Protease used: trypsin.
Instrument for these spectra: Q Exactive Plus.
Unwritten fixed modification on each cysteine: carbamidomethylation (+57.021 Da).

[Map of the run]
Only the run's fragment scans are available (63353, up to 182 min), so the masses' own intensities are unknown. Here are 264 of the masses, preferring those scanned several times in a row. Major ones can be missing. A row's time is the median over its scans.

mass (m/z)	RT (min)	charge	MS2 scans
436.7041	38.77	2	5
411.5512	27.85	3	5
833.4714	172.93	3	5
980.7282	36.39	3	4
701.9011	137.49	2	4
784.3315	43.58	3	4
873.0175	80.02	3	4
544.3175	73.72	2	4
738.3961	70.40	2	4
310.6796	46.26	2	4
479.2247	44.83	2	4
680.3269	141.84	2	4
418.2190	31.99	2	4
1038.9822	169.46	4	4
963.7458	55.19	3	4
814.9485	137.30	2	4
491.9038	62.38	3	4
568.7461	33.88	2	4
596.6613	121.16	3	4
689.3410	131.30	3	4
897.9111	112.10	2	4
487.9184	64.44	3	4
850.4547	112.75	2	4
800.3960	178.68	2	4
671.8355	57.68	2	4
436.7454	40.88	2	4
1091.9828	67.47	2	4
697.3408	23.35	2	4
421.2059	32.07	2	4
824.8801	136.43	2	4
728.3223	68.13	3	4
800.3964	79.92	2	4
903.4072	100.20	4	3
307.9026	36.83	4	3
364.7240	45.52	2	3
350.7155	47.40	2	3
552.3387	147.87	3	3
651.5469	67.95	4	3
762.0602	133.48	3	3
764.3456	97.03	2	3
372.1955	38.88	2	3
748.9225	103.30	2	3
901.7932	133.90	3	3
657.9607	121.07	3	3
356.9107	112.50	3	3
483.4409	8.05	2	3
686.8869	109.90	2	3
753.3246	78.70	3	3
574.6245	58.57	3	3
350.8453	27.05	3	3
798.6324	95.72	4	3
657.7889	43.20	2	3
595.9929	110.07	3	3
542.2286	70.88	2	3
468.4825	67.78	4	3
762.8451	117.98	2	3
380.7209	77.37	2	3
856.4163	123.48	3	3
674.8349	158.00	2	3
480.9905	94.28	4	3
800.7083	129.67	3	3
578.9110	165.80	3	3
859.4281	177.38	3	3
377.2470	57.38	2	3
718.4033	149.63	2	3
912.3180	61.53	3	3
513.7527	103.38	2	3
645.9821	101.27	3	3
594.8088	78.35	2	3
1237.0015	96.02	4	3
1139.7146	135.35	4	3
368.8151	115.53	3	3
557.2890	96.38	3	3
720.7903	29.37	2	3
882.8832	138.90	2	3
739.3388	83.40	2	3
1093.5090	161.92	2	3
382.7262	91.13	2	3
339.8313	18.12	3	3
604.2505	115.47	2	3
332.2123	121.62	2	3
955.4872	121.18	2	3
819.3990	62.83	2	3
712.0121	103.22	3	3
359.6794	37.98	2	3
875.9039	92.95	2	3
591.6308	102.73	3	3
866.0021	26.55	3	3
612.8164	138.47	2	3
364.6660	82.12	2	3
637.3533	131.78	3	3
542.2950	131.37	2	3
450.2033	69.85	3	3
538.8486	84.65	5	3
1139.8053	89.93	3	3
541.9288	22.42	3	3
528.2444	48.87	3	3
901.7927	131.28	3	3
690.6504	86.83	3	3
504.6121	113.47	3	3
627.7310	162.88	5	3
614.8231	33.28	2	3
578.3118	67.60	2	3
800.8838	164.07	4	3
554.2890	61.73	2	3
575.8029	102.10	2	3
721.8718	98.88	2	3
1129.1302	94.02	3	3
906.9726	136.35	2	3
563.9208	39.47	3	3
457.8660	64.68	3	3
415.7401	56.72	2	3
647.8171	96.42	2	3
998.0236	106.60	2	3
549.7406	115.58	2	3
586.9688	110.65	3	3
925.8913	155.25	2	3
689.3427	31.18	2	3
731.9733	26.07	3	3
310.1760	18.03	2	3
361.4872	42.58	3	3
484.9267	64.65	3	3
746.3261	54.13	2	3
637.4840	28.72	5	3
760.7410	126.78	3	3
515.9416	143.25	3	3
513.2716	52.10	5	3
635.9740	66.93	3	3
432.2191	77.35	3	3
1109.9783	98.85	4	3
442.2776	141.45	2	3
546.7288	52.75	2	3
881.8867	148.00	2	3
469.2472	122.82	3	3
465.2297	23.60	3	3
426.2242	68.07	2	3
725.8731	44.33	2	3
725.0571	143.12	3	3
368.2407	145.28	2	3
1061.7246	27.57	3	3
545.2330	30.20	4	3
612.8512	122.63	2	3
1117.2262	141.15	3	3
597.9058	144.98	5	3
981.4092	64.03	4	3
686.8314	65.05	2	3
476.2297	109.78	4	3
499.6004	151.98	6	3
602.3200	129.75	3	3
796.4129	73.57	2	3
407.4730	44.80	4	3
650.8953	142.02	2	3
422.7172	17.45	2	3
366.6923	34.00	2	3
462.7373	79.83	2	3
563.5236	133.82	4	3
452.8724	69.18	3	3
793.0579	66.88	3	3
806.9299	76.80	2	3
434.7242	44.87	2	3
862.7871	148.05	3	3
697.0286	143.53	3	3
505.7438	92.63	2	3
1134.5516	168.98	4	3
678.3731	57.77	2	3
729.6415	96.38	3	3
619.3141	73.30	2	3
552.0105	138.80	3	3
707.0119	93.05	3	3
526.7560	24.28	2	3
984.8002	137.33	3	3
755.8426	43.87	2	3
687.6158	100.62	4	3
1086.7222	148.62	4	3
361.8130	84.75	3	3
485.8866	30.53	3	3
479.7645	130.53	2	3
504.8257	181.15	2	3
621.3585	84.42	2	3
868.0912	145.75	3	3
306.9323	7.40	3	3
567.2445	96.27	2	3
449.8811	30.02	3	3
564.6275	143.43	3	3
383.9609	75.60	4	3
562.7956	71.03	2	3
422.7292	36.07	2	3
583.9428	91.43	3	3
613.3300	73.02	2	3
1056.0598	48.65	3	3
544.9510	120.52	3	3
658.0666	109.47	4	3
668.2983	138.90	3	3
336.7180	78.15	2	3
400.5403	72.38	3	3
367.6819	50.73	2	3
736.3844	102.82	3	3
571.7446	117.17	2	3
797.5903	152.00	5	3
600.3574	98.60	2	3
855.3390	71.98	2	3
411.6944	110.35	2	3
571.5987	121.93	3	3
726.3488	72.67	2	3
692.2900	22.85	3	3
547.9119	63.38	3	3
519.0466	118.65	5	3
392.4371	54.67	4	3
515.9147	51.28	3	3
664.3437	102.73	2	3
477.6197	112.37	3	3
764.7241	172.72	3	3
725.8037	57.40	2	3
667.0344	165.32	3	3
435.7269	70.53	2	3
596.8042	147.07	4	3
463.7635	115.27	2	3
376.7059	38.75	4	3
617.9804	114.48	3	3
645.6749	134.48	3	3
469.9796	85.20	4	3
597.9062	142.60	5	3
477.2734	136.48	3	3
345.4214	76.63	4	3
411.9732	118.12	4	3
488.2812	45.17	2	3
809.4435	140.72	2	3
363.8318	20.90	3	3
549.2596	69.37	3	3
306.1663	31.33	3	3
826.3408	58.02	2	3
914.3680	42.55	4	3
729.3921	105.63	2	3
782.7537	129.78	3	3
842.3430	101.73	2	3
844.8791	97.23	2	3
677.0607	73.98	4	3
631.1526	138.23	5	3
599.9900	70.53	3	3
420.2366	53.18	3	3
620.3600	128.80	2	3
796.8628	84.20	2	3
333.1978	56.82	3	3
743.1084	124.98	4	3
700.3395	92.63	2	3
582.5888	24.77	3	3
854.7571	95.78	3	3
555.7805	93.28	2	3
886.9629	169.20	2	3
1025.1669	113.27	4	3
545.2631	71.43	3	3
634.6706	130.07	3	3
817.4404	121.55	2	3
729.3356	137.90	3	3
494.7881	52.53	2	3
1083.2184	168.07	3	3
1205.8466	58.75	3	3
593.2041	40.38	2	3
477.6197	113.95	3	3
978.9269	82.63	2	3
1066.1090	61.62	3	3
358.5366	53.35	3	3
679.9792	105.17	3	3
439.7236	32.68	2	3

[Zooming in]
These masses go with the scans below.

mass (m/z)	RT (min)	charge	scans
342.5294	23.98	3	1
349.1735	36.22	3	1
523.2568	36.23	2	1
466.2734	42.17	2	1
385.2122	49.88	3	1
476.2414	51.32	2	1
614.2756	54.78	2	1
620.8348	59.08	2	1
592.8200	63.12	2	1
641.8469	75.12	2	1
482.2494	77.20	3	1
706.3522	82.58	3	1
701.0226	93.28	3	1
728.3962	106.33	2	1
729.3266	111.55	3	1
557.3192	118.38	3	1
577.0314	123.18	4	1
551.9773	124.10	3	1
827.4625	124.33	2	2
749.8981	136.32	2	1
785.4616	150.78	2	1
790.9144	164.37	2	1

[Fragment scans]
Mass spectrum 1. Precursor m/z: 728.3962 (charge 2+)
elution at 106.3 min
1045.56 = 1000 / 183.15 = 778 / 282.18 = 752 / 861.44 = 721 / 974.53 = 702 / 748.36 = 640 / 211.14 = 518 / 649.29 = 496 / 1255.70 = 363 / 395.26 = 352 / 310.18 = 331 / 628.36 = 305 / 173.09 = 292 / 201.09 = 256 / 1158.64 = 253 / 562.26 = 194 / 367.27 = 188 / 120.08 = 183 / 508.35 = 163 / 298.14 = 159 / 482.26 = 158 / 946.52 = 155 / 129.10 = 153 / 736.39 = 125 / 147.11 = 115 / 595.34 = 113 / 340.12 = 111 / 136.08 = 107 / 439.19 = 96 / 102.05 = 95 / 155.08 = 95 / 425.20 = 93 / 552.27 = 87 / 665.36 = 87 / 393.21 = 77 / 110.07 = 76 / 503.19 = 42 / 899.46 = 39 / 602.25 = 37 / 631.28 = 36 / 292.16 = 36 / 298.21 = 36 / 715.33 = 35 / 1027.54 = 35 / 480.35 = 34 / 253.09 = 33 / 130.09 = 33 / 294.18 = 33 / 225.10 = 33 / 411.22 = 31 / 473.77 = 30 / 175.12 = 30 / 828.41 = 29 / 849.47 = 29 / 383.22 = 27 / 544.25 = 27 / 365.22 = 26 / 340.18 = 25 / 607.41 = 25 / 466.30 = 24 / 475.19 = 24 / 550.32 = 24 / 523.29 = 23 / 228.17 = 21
Proposed sequence: AEPLALIVSHDYK (confidence 0.99)
What each peak is:
  102.05 E immonium
  110.07 H immonium
  129.10 y1-H2O
  130.09 y1-NH3
  136.08 Y immonium
  147.11 y1
  173.09 a2
  183.15 int(PL-CO)
  201.09 b2
  211.14 int(PL)
  225.10 int(SH)
  253.09 int(HD)
  282.18 int(PLA)
  292.16 y2-H2O
  298.14 b3
  298.21 int(LAL)
  310.18 y2
  340.12 int(SHD)
  340.18 int(EPL)
  383.22 a4
  393.21 b4-H2O
  395.26 int(PLAL)
  411.22 b4
  425.20 y3
  439.19 int(VSHD)
  482.26 b5
  503.19 int(SHDY)
  508.35 int(PLALI)
  523.29 y9++
  544.25 y4-H2O
  562.26 y4
  595.34 b6
  607.41 int(PLALIV)
  628.36 y11++
  631.28 y5-H2O
  649.29 y5
  748.36 y6
  861.44 y7
  974.53 y8
  1045.56 y9
  1158.64 y10
  1255.70 y11

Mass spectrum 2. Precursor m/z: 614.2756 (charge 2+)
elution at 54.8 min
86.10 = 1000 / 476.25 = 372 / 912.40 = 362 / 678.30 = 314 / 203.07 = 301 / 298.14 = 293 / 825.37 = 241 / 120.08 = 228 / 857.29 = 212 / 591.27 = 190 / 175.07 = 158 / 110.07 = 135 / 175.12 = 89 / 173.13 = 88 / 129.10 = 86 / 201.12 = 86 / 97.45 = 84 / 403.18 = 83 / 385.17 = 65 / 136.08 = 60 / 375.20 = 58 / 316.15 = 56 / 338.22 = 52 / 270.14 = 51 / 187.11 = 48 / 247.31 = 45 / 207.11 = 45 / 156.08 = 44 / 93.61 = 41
Proposed sequence: DSLSFSN[+0.9840]TNNK (confidence 0.95)
What each peak is:
  86.10 L/I immonium
  120.08 F immonium
  129.10 y1-H2O
  173.13 int(SL-CO)
  175.07 a2
  201.12 int(SL)
  203.07 b2
  298.14 b3-H2O
  316.15 b3
  375.20 y3
  385.17 b4-H2O
  403.18 b4
  476.25 y4
  591.27 y5
  678.30 y6
  825.37 y7
  912.40 y8

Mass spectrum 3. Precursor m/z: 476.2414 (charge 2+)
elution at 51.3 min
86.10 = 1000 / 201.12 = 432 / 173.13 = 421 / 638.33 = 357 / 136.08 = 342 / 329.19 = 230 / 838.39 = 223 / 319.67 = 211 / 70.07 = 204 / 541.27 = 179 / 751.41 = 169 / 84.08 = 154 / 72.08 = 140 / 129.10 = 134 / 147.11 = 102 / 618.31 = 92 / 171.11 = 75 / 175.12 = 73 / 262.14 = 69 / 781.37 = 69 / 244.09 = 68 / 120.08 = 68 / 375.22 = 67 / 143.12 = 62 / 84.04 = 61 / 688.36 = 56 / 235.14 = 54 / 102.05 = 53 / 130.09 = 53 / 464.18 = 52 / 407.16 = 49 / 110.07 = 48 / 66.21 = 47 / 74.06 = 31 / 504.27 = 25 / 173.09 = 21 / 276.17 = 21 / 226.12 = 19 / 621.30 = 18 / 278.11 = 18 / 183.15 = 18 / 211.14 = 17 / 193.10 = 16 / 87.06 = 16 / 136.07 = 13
Proposed sequence: LGYNEIDK (confidence 0.99)
What each peak is:
  84.04 E-H2O immonium
  84.08 K-NH3 immonium
  86.10 L/I immonium
  87.06 N immonium
  102.05 E immonium
  129.10 y1-H2O
  130.09 y1-NH3
  136.08 Y immonium
  143.12 a2
  147.11 y1
  171.11 b2
  262.14 y2
  375.22 y3
  407.16 int(YNE)
  464.18 int(GYNE)
  504.27 y4
  618.31 y5
  781.37 y6
  838.39 y7
Looks chimeric with: TVLPPDGPR, charge 2, m/z 476.27; its peaks: y1 175.12, b2 201.12, y3 329.19, y5 541.27, y6 638.33, y7 751.41

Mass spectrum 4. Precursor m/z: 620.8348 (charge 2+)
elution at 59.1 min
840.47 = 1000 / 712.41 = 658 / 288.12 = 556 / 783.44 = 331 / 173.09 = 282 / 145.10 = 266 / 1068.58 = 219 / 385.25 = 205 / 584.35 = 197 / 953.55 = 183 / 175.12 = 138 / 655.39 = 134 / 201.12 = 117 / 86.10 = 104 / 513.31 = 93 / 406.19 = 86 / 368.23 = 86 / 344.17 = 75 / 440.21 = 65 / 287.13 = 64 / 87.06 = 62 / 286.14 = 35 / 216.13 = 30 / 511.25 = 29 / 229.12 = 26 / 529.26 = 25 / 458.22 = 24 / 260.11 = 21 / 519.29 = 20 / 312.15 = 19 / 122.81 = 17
Proposed sequence: TAN[+0.9840]LGAGAAQPLR (confidence 0.99)
What each peak is:
  86.10 L/I immonium
  145.10 a2
  173.09 b2
  175.12 y1
  201.12 int(N[+0.9840]L-CO)
  229.12 int(N[+0.9840]L)
  286.14 int(N[+0.9840]LG)
  288.12 b3
  368.23 y3-NH3
  385.25 y3
  440.21 b5-H2O
  458.22 b5
  511.25 b6-H2O
  513.31 y4
  529.26 b6
  584.35 y5
  655.39 y6
  712.41 y7
  783.44 y8
  840.47 y9
  953.55 y10
  1068.58 y11

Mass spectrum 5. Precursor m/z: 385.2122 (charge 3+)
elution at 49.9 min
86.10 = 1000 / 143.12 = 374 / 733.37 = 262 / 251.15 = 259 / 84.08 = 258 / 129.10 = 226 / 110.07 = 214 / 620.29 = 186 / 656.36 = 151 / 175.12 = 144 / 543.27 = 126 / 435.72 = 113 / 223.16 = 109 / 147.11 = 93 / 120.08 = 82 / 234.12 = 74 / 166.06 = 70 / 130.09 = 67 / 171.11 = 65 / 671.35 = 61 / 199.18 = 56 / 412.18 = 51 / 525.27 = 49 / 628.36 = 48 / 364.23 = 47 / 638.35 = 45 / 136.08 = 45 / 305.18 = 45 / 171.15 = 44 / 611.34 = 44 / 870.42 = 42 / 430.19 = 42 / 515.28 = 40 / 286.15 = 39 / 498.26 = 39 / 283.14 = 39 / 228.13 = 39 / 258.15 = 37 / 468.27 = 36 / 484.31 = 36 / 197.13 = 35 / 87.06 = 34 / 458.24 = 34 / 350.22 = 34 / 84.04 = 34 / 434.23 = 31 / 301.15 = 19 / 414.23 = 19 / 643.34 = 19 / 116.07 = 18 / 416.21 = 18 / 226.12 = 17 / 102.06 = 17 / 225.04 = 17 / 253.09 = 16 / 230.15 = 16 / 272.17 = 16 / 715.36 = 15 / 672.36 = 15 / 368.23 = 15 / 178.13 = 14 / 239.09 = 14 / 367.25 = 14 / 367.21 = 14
Proposed sequence: AVLHIGEEGTK (confidence 0.99)
What each peak is:
  84.04 E-H2O immonium
  84.08 K-NH3 immonium
  86.10 L/I immonium
  102.06 E immonium
  110.07 H immonium
  116.07 y2-NH3++
  129.10 y1-H2O
  130.09 y1-NH3
  143.12 a2
  147.11 y1
  171.11 b2
  223.16 int(LH-CO)
  230.15 y2-H2O
  251.15 int(LH)
  305.18 y3
  350.22 int(VLH)
  364.23 int(LHI)
  416.21 y4-H2O
  434.23 y4
  435.72 y8++
  620.29 y6
  715.36 y7-H2O
  733.37 y7
  870.42 y8

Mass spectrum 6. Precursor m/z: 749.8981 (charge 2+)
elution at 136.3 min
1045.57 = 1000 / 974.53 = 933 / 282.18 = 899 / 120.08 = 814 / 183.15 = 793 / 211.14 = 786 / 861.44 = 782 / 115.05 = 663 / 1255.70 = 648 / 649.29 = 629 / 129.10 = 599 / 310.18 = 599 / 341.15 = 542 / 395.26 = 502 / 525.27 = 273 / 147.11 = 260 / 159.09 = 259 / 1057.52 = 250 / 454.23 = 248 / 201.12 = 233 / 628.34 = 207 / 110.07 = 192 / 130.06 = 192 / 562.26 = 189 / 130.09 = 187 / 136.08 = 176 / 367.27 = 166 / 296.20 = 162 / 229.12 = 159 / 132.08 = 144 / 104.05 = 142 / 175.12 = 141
Relative to scan 1, this peptide measures about 43.00 Da heavier. Recurring here: that scan's y1, y2, y4, y5, y7, y8, y9 and y11. Shifted by that mass: that scan's b3 to 341.15, b4 to 454.23, b5 to 525.27.
Proposed sequence: [+43.0058]-AEPLALIVSHDYK (confidence 0.90)
What each peak is:
  110.07 H immonium
  115.05 b1
  129.10 y1-H2O
  130.09 y1-NH3
  136.08 Y immonium
  147.11 y1
  183.15 int(PL-CO)
  211.14 int(PL)
  282.18 int(PLA)
  310.18 y2
  341.15 b3
  395.26 int(PLAL)
  454.23 b4
  525.27 b5
  562.26 y4
  649.29 y5
  861.44 y7
  974.53 y8
  1045.57 y9
  1255.70 y11

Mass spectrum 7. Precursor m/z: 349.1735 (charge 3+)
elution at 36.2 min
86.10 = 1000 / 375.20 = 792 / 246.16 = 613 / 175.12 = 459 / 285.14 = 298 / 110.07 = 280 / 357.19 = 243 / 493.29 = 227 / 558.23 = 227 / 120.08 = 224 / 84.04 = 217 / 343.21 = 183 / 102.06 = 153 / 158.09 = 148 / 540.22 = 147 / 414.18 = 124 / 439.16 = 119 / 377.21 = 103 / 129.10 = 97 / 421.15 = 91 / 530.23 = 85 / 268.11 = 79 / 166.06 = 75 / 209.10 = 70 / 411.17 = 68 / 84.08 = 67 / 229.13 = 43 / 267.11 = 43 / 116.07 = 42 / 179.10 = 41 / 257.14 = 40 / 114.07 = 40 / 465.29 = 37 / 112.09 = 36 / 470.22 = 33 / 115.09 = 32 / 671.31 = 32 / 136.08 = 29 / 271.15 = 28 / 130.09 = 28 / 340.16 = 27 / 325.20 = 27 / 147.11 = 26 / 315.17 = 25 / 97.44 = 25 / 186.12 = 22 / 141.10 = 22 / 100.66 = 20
Proposed sequence: FHESGLEAR (confidence 0.99)
What each peak is:
  84.04 E-H2O immonium
  86.10 L/I immonium
  102.06 E immonium
  110.07 H immonium
  112.09 R-NH3 immonium
  120.08 F immonium
  158.09 y1-NH3
  175.12 y1
  179.10 y3-H2O++
  229.13 y2-NH3
  246.16 y2
  257.14 a2
  267.11 int(HE)
  285.14 b2
  357.19 y3-H2O
  375.20 y3
  414.18 b3
  530.23 a5
  540.22 b5-H2O
  558.23 b5
  671.31 b6

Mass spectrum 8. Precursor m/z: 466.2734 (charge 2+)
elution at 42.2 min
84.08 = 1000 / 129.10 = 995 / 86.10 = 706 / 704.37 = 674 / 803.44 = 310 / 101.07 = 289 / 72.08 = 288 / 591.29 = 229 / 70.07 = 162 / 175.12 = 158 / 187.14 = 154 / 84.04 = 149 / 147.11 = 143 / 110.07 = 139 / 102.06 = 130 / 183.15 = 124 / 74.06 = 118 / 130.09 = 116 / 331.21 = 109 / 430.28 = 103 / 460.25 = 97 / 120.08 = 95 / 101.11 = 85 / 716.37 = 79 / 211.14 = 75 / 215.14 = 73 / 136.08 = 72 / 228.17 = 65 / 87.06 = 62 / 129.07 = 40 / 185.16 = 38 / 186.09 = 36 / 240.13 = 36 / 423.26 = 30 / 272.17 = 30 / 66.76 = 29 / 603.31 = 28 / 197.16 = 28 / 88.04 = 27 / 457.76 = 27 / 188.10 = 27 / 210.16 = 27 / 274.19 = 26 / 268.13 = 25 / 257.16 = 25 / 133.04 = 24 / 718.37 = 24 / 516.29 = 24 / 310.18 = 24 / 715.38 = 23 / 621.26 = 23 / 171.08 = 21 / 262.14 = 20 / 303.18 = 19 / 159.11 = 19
Proposed sequence: KVLMEGVR (confidence 0.99)
What each peak is:
  72.08 V immonium
  84.04 E-H2O immonium
  84.08 K-NH3 immonium
  86.10 L/I immonium
  101.11 a1
  102.06 E immonium
  175.12 y1
  210.16 b2-H2O
  211.14 b2-NH3
  228.17 b2
  257.16 y2-NH3
  274.19 y2
  331.21 y3
  457.76 prec-NH3++
  460.25 y4
  591.29 y5
  704.37 y6
  803.44 y7

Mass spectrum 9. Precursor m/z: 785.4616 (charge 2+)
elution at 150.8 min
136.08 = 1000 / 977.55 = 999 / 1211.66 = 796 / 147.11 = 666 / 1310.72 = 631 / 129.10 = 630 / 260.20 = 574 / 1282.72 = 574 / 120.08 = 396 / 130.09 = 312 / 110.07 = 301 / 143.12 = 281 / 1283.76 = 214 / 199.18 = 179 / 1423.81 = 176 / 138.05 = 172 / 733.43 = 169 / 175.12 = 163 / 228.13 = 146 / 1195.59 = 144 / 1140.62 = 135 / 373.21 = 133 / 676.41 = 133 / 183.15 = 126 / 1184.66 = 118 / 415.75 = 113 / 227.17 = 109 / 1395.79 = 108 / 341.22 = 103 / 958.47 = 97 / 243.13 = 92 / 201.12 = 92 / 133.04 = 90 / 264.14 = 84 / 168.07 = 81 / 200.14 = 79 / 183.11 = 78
Proposed sequence: [-17.0265]-QVRPIVGPFYAVLK (confidence 0.99)
What each peak is:
  120.08 F immonium
  129.10 y1-H2O
  130.09 y1-NH3
  136.08 Y immonium
  147.11 y1
  183.11 a2
  260.20 y2
  415.75 b8++
  676.41 b6
  733.43 b7
  977.55 b9
  1140.62 b10
  1211.66 b11
  1282.72 a12
  1310.72 b12
  1423.81 b13

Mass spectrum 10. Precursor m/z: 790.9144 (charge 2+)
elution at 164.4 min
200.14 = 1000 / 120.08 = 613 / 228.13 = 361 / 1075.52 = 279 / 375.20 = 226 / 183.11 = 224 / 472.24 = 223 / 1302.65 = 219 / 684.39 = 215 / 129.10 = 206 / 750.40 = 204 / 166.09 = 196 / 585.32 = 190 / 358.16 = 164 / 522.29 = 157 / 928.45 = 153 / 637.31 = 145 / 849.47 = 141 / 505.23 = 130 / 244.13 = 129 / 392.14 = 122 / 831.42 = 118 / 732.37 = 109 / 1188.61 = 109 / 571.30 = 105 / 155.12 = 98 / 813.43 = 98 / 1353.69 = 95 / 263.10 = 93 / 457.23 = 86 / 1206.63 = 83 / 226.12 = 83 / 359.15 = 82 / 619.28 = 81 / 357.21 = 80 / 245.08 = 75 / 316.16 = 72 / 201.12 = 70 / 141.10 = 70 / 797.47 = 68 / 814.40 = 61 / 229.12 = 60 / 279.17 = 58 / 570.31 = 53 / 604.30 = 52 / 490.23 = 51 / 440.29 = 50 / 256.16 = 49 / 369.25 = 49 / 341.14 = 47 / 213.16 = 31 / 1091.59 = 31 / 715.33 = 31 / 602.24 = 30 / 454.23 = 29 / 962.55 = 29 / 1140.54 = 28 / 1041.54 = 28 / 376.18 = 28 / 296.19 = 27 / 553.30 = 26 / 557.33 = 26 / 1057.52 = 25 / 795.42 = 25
Proposed sequence: NLFDELVLDKDLF (confidence 0.99)
What each peak is:
  120.08 F immonium
  166.09 y1
  200.14 a2
  201.12 int(LD-CO)
  213.16 int(LV)
  228.13 b2
  229.12 int(LD)
  244.13 int(DK)
  245.08 int(DE)
  263.10 int(FD)
  279.17 y2
  357.21 int(LDK)
  358.16 int(DEL)
  359.15 int(DKD)
  375.20 b3
  376.18 y3-H2O
  392.14 int(FDE)
  457.23 int(DELV)
  490.23 b4
  505.23 int(LFDE)
  522.29 y4
  602.24 b5-NH3
  619.28 b5
  637.31 y5
  715.33 b6-NH3
  750.40 y6
  814.40 b7-NH3
  831.42 b7
  849.47 y7
  962.55 y8
  1091.59 y9
  1188.61 y10-H2O
  1206.63 y10
  1302.65 b11
  1353.69 y11

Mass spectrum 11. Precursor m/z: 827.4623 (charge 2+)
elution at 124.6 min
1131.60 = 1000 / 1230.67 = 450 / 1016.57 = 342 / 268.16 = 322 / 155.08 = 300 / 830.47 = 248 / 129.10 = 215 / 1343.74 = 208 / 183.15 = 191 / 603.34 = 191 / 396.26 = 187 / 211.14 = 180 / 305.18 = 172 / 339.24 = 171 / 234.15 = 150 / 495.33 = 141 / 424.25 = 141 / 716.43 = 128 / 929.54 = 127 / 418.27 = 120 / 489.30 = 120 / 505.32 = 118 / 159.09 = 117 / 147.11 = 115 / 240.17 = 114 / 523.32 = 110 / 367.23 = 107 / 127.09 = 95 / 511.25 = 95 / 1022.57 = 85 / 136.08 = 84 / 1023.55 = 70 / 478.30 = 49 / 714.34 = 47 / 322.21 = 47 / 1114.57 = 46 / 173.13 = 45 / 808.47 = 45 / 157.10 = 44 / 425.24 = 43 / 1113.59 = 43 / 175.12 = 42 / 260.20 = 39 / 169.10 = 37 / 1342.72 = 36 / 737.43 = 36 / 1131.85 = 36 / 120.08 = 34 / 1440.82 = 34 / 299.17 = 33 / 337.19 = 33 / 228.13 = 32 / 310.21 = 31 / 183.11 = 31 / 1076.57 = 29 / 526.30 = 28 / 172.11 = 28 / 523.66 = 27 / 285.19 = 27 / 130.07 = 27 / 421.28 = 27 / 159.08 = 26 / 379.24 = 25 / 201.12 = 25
Proposed sequence: GVGPLVDSVNINALASK (confidence 0.99)
What each peak is:
  127.09 int(GP-CO)
  129.10 a2
  147.11 y1
  155.08 int(GP)
  157.10 b2
  183.15 int(PL-CO)
  211.14 int(PL)
  228.13 int(NI)
  234.15 y2
  268.16 int(GPL)
  299.17 int(INA)
  305.18 y3
  310.21 int(PLV)
  367.23 int(VGPL)
  396.26 a5
  418.27 y4
  424.25 b5
  425.24 int(PLVD)
  489.30 y5
  495.33 a6
  505.32 b6-H2O
  523.32 b6
  603.34 y6
  716.43 y7
  830.47 y8
  929.54 y9
  1016.57 y10
  1113.59 y11-H2O
  1114.57 y11-NH3
  1131.60 y11
  1230.67 y12
  1343.74 y13
  1440.82 y14

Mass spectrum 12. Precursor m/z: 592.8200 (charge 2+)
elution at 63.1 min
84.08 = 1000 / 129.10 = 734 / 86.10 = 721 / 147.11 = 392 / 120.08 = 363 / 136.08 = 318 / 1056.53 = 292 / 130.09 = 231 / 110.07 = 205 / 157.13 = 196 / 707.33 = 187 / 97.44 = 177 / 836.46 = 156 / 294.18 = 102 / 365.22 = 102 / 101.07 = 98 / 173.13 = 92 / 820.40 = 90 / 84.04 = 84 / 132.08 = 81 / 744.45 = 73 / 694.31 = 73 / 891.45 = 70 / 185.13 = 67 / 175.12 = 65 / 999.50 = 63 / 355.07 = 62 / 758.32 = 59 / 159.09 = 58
Proposed sequence: KGYTQQ[+0.9840]LAFK (confidence 0.50) / KGYTQ[+0.9840]QLAFK (confidence 0.45)
The peaks do not settle the modification site.
What each peak is, assuming the first:
  84.04 Q-NH3 immonium
  84.08 K-NH3 immonium
  86.10 L/I immonium
  101.07 Q immonium
  120.08 F immonium
  129.10 y1-H2O
  130.09 y1-NH3
  136.08 Y immonium
  147.11 y1
  157.13 int(LA-CO)
  185.13 int(LA)
  294.18 y2
  365.22 y3
  707.33 b6
  820.40 b7
  836.46 y7
  891.45 b8
  999.50 y8
  1056.53 y9

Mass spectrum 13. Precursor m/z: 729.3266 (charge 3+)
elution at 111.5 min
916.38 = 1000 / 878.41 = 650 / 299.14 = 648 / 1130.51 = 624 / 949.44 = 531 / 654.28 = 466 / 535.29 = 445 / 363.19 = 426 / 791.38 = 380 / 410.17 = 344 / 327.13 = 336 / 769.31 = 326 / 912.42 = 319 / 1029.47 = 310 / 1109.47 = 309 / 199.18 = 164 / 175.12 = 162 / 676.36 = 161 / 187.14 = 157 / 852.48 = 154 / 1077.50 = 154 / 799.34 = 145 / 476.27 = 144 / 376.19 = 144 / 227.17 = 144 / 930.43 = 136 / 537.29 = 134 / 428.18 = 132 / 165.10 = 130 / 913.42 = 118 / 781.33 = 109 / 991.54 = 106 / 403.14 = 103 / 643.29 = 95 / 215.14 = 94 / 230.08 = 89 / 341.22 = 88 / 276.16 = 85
Proposed sequence: QEHTFSSLFCASDAEISEK (confidence 0.99)
What each peak is:
  276.16 y2
  363.19 y3
  403.14 int(SDAE)
  476.27 y4
  676.36 y6
  791.38 y7
  799.34 b7-H2O
  878.41 y8
  912.42 b8-H2O
  930.43 b8
  949.44 y9
  1029.47 y18++
  1077.50 b9
  1109.47 y10

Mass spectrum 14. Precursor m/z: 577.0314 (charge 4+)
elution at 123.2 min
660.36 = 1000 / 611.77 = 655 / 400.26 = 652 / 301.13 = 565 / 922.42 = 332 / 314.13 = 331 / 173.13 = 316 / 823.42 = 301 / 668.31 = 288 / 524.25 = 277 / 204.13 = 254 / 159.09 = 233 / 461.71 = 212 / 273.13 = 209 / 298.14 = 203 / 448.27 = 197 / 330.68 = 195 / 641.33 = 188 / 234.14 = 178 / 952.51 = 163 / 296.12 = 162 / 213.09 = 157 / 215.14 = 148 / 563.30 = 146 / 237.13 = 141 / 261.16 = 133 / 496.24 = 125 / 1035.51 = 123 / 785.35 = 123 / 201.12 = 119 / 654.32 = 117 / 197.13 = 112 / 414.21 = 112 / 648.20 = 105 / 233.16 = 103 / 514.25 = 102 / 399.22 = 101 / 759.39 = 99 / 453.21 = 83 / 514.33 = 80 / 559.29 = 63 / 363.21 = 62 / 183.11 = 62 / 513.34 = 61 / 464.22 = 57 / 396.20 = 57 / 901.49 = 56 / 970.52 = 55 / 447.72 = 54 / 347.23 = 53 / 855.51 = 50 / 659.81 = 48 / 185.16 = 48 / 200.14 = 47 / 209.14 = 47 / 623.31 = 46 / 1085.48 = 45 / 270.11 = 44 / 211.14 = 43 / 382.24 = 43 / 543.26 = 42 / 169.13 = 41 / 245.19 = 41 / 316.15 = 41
Proposed sequence: HYLEAGNHWNIFYPDTLSK (confidence 0.99)
What each peak is:
  159.09 W immonium
  173.13 int(LS-CO)
  183.11 int(LS-H2O)
  197.13 int(TL-H2O)
  201.12 int(LS)
  213.09 int(PD)
  215.14 int(TL)
  233.16 int(IF-CO)
  234.14 y2
  261.16 int(IF)
  273.13 a2
  296.12 int(PDT-H2O)
  301.13 b2
  314.13 int(PDT)
  330.68 y6++
  347.23 y3
  396.20 b3-H2O
  414.21 b3
  448.27 y4
  461.71 b8++
  514.25 int(PDTLS)
  543.26 b4
  563.30 y5
  611.77 b10++
  659.81 b11-NH3++
  660.36 y6
  668.31 b11++
  785.35 b7
  823.42 y7
  922.42 b8

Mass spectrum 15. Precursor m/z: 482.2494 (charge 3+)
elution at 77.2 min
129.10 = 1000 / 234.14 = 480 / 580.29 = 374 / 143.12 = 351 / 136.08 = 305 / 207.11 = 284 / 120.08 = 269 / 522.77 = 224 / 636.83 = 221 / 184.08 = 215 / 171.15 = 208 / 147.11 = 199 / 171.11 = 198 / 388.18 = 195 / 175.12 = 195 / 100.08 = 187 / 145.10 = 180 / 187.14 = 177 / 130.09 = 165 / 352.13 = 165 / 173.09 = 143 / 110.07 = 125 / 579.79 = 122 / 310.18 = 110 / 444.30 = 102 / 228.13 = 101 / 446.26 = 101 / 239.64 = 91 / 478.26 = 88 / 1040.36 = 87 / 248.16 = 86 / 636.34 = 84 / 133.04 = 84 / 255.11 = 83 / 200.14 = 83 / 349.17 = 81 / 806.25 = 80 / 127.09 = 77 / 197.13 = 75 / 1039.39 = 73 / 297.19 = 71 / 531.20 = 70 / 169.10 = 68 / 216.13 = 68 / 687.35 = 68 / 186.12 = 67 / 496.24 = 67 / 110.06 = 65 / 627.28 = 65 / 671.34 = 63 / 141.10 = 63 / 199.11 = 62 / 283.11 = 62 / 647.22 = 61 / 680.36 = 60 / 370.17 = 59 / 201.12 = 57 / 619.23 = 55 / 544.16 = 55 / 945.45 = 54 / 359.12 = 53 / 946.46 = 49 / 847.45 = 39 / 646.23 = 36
Proposed sequence: ATIDQN[+0.9840]LEDLRR (confidence 0.65) / ATIDQ[+0.9840]NLEDLRR (confidence 0.35)
The peaks do not settle the modification site.
What each peak is, assuming the first:
  145.10 a2
  173.09 b2
  175.12 y1
  444.30 y3
  522.77 y8++
  580.29 y9++
  636.83 y10++
  671.34 y5-NH3
  687.35 y11++

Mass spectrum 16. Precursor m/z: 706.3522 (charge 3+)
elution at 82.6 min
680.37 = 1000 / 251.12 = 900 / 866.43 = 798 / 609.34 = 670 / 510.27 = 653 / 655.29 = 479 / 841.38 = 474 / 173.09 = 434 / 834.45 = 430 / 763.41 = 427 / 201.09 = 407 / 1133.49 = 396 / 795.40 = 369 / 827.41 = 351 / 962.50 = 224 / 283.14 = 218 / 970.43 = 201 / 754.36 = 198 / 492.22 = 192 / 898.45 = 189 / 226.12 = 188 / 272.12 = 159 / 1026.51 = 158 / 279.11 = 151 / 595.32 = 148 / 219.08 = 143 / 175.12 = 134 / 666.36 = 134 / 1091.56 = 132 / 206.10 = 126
Proposed sequence: AEATTLHAAPQGAAM[+15.9949]AVSTFR (confidence 0.99)
What each peak is:
  173.09 a2
  175.12 y1
  201.09 b2
  219.08 int(AM[+15.9949])
  226.12 int(PQ)
  272.12 b3
  510.27 y4
  609.34 y5
  680.37 y6
  763.41 y7-CH4SO
  795.40 b8
  827.41 y7
  834.45 y8-CH4SO
  866.43 b9
  898.45 y8
  962.50 y10-CH4SO
  1026.51 y10
  1091.56 b11

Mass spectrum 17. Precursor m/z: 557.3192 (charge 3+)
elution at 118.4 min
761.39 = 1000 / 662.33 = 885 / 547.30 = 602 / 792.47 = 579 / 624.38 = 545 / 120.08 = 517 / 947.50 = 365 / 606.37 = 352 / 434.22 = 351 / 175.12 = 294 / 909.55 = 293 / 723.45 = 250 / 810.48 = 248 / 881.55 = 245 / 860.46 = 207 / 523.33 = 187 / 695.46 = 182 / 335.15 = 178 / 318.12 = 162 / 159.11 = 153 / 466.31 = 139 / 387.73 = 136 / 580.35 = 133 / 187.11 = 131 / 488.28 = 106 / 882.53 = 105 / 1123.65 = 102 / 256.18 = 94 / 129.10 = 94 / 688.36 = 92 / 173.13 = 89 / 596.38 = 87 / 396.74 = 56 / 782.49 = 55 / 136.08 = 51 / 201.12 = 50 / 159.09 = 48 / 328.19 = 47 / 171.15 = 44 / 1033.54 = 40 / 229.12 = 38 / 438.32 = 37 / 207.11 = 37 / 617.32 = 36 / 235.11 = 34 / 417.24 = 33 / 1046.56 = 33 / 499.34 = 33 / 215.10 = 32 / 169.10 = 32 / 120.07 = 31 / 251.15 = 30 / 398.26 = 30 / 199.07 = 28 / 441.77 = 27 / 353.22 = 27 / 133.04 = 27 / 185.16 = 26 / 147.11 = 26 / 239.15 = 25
Proposed sequence: RVPIGTVSVVDLVCR (confidence 0.99)
What each peak is:
  120.08 b2-NH3++
  133.04 C(cam) immonium
  159.11 int(VS-CO)
  169.10 int(VS-H2O)
  173.13 int(TV-CO)
  175.12 y1
  187.11 int(VS)
  201.12 int(TV)
  215.10 int(VD)
  229.12 int(DL)
  239.15 b2-NH3
  256.18 b2
  318.12 y2-NH3
  328.19 int(VDL)
  335.15 y2
  353.22 b3
  396.74 b8-H2O++
  434.22 y3
  438.32 a4
  466.31 b4
  523.33 b5
  547.30 y4
  596.38 a6
  606.37 b6-H2O
  624.38 b6
  662.33 y5
  695.46 a7
  723.45 b7
  761.39 y6
  782.49 a8
  792.47 b8-H2O
  810.48 b8
  860.46 y7
  881.55 a9
  909.55 b9
  947.50 y8
  1046.56 y9
  1123.65 b11

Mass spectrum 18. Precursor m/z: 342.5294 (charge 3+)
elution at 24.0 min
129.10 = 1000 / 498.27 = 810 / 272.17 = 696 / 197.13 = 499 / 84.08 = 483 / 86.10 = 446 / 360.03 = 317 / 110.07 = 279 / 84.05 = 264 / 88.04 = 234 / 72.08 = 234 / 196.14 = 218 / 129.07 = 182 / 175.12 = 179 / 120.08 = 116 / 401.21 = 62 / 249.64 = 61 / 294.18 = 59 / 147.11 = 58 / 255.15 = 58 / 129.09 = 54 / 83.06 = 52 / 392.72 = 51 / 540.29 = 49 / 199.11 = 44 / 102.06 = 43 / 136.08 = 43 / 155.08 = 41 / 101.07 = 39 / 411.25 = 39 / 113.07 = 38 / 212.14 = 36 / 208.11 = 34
Proposed sequence: QIGTKPEPR (confidence 0.99)
What each peak is:
  84.05 E-H2O immonium
  84.08 K-NH3 immonium
  86.10 L/I immonium
  101.07 a1
  102.06 E immonium
  175.12 y1
  249.64 y4++
  255.15 y2-NH3
  272.17 y2
  392.72 y7++
  401.21 y3
  498.27 y4

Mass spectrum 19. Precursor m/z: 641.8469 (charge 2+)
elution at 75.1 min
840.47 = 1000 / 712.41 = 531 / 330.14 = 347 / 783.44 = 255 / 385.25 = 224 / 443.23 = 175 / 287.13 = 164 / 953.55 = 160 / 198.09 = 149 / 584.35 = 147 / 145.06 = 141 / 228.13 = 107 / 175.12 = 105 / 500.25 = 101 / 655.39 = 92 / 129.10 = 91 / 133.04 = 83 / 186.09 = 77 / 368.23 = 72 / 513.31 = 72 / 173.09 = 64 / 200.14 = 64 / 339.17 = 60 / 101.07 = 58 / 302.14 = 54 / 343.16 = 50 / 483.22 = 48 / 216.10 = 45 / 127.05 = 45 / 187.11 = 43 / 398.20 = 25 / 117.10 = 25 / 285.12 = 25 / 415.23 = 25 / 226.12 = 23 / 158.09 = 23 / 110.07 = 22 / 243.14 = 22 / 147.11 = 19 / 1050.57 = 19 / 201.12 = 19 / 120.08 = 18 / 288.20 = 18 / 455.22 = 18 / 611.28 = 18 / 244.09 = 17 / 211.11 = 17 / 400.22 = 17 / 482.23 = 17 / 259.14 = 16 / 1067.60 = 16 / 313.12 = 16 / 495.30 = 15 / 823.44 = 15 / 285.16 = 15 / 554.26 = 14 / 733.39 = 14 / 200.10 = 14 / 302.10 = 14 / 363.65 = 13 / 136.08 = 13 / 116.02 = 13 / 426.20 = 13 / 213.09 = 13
Compared with scan 4, the neutral mass is about 42.02 Da heavier. Recurring here: scan 4's y3, y4, y5, y6, y7, y8, y9 and y10. Moved by the same mass: that scan's b3 to 330.14, b5 to 500.25.
Proposed sequence: [+43.0058]-TANLGAGAAQPLR (confidence 0.85)
What each peak is:
  101.07 Q immonium
  145.06 b1
  158.09 y1-NH3
  175.12 y1
  186.09 int(AN)
  198.09 b2-H2O
  200.10 int(AQ)
  200.14 int(NL-CO)
  216.10 b2
  226.12 int(QP)
  228.13 int(NL)
  285.16 int(NLG)
  288.20 y2
  302.14 a3
  330.14 b3
  368.23 y3-NH3
  385.25 y3
  415.23 a4
  426.20 b4-NH3
  443.23 b4
  482.23 b5-H2O
  483.22 b5-NH3
  495.30 y4-H2O
  500.25 b5
  513.31 y4
  554.26 b6-NH3
  584.35 y5
  611.28 b7-NH3
  655.39 y6
  712.41 y7
  783.44 y8
  823.44 y9-NH3
  840.47 y9
  953.55 y10
  1050.57 y11-NH3
  1067.60 y11

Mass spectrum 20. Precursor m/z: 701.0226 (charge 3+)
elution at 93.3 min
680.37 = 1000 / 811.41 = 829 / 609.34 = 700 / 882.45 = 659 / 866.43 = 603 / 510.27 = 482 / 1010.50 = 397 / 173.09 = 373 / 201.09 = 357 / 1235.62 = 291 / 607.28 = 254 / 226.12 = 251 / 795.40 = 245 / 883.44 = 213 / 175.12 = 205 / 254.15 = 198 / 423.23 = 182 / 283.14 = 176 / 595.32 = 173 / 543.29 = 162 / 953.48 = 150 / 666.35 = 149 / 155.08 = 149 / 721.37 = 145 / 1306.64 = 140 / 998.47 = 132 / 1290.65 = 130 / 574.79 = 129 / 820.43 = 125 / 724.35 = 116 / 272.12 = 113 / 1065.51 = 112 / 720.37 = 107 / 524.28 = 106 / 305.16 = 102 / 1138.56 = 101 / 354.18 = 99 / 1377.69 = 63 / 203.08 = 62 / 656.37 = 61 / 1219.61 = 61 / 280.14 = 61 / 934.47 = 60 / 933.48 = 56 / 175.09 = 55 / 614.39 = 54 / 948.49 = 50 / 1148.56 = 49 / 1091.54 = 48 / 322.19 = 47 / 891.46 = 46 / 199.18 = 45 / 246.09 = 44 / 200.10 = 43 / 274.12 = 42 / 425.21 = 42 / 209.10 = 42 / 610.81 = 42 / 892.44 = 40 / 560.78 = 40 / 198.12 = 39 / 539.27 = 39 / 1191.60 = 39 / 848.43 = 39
Relative to scan 16, this peptide measures about 15.99 Da lighter. The peaks in common include scan 16's b3, b8, b9, b11, y1, y4, y5 and y6. Moved by the same mass: scan 16's y7 to 811.41, y8 to 882.45, y10 to 1010.50.
Proposed sequence: AEATTLHAAPQGAAMAVSTFR (confidence 0.99)
What each peak is:
  173.09 a2
  175.09 int(AM-CO)
  175.12 y1
  198.12 int(PQ-CO)
  200.10 int(GAA)
  201.09 b2
  203.08 int(AM)
  209.10 int(HA)
  226.12 int(PQ)
  272.12 b3
  274.12 int(AAM)
  280.14 int(HAA)
  283.14 int(PQG)
  305.16 y2-NH3
  322.19 y2
  354.18 int(APQG)
  423.23 y3
  425.21 int(PQGAA)
  510.27 y4
  560.78 y11-H2O++
  574.79 b12++
  609.34 y5
  680.37 y6
  724.35 b7
  795.40 b8
  811.41 y7
  848.43 b9-H2O
  866.43 b9
  882.45 y8
  953.48 y9
  1010.50 y10
  1091.54 b11
  1138.56 y11
  1148.56 b12
  1191.60 a13
  1219.61 b13
  1235.62 y12
  1290.65 b14
  1306.64 y13
  1377.69 y14

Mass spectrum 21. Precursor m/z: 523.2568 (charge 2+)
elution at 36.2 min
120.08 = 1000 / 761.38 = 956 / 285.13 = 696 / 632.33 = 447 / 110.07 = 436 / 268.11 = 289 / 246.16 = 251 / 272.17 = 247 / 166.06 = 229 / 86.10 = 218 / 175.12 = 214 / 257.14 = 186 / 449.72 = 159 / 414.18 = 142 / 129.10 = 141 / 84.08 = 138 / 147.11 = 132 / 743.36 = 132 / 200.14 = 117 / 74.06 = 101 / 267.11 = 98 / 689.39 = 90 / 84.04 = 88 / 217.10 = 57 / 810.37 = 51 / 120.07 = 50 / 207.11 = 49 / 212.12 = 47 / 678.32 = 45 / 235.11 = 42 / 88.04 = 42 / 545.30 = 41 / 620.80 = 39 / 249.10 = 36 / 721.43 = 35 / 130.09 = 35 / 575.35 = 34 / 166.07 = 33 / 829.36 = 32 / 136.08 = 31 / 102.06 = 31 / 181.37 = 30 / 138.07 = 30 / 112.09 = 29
Same neutral mass as scan 7, at another charge and at about the same time. Recurring here: that scan's b2, b3, y1 and y2.
Proposed sequence: FHESGLEAR (confidence 0.99)
What each peak is:
  84.04 E-H2O immonium
  86.10 L/I immonium
  102.06 E immonium
  110.07 H immonium
  112.09 R-NH3 immonium
  120.08 F immonium
  175.12 y1
  246.16 y2
  249.10 int(HE-H2O)
  257.14 a2
  267.11 int(HE)
  285.13 b2
  414.18 b3
  449.72 y8++
  545.30 y5
  632.33 y6
  743.36 y7-H2O
  761.38 y7

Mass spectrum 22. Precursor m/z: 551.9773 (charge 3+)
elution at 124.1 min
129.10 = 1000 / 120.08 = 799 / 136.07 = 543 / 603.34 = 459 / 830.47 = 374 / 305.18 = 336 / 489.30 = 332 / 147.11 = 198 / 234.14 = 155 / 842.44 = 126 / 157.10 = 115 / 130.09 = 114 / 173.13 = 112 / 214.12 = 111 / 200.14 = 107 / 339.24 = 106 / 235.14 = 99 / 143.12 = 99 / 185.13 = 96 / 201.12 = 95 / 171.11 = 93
Same neutral mass as scan 11, at another charge. The peaks in common include scan 11's b2, y1, y2, y3, y5, y6 and y8.
Proposed sequence: GVGPLVDSVNINALASK (confidence 0.99)
What each peak is:
  129.10 a2
  130.09 y1-NH3
  147.11 y1
  157.10 b2
  185.13 int(AL)
  201.12 y4-NH3++
  214.12 b3
  234.14 y2
  305.18 y3
  489.30 y5
  603.34 y6
  830.47 y8

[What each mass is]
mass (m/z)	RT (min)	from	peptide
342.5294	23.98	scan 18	QIGTKPEPR
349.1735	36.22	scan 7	FHESGLEAR
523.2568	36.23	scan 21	FHESGLEAR
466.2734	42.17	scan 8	KVLMEGVR
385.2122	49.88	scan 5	AVLHIGEEGTK
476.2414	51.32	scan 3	LGYNEIDK
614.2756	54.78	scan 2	DSLSFSN[+0.9840]TNNK
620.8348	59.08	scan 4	TAN[+0.9840]LGAGAAQPLR
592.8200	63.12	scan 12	KGYTQQ[+0.9840]LAFK (site uncertain)
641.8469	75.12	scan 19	[+43.0058]-TANLGAGAAQPLR
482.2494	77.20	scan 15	ATIDQN[+0.9840]LEDLRR (site uncertain)
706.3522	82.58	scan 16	AEATTLHAAPQGAAM[+15.9949]AVSTFR
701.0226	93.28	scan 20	AEATTLHAAPQGAAMAVSTFR
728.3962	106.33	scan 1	AEPLALIVSHDYK
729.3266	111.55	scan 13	QEHTFSSLFCASDAEISEK
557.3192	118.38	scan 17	RVPIGTVSVVDLVCR
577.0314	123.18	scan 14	HYLEAGNHWNIFYPDTLSK
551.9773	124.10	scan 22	GVGPLVDSVNINALASK
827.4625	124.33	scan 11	GVGPLVDSVNINALASK
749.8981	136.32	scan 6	[+43.0058]-AEPLALIVSHDYK
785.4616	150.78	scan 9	[-17.0265]-QVRPIVGPFYAVLK
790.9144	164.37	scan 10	NLFDELVLDKDLF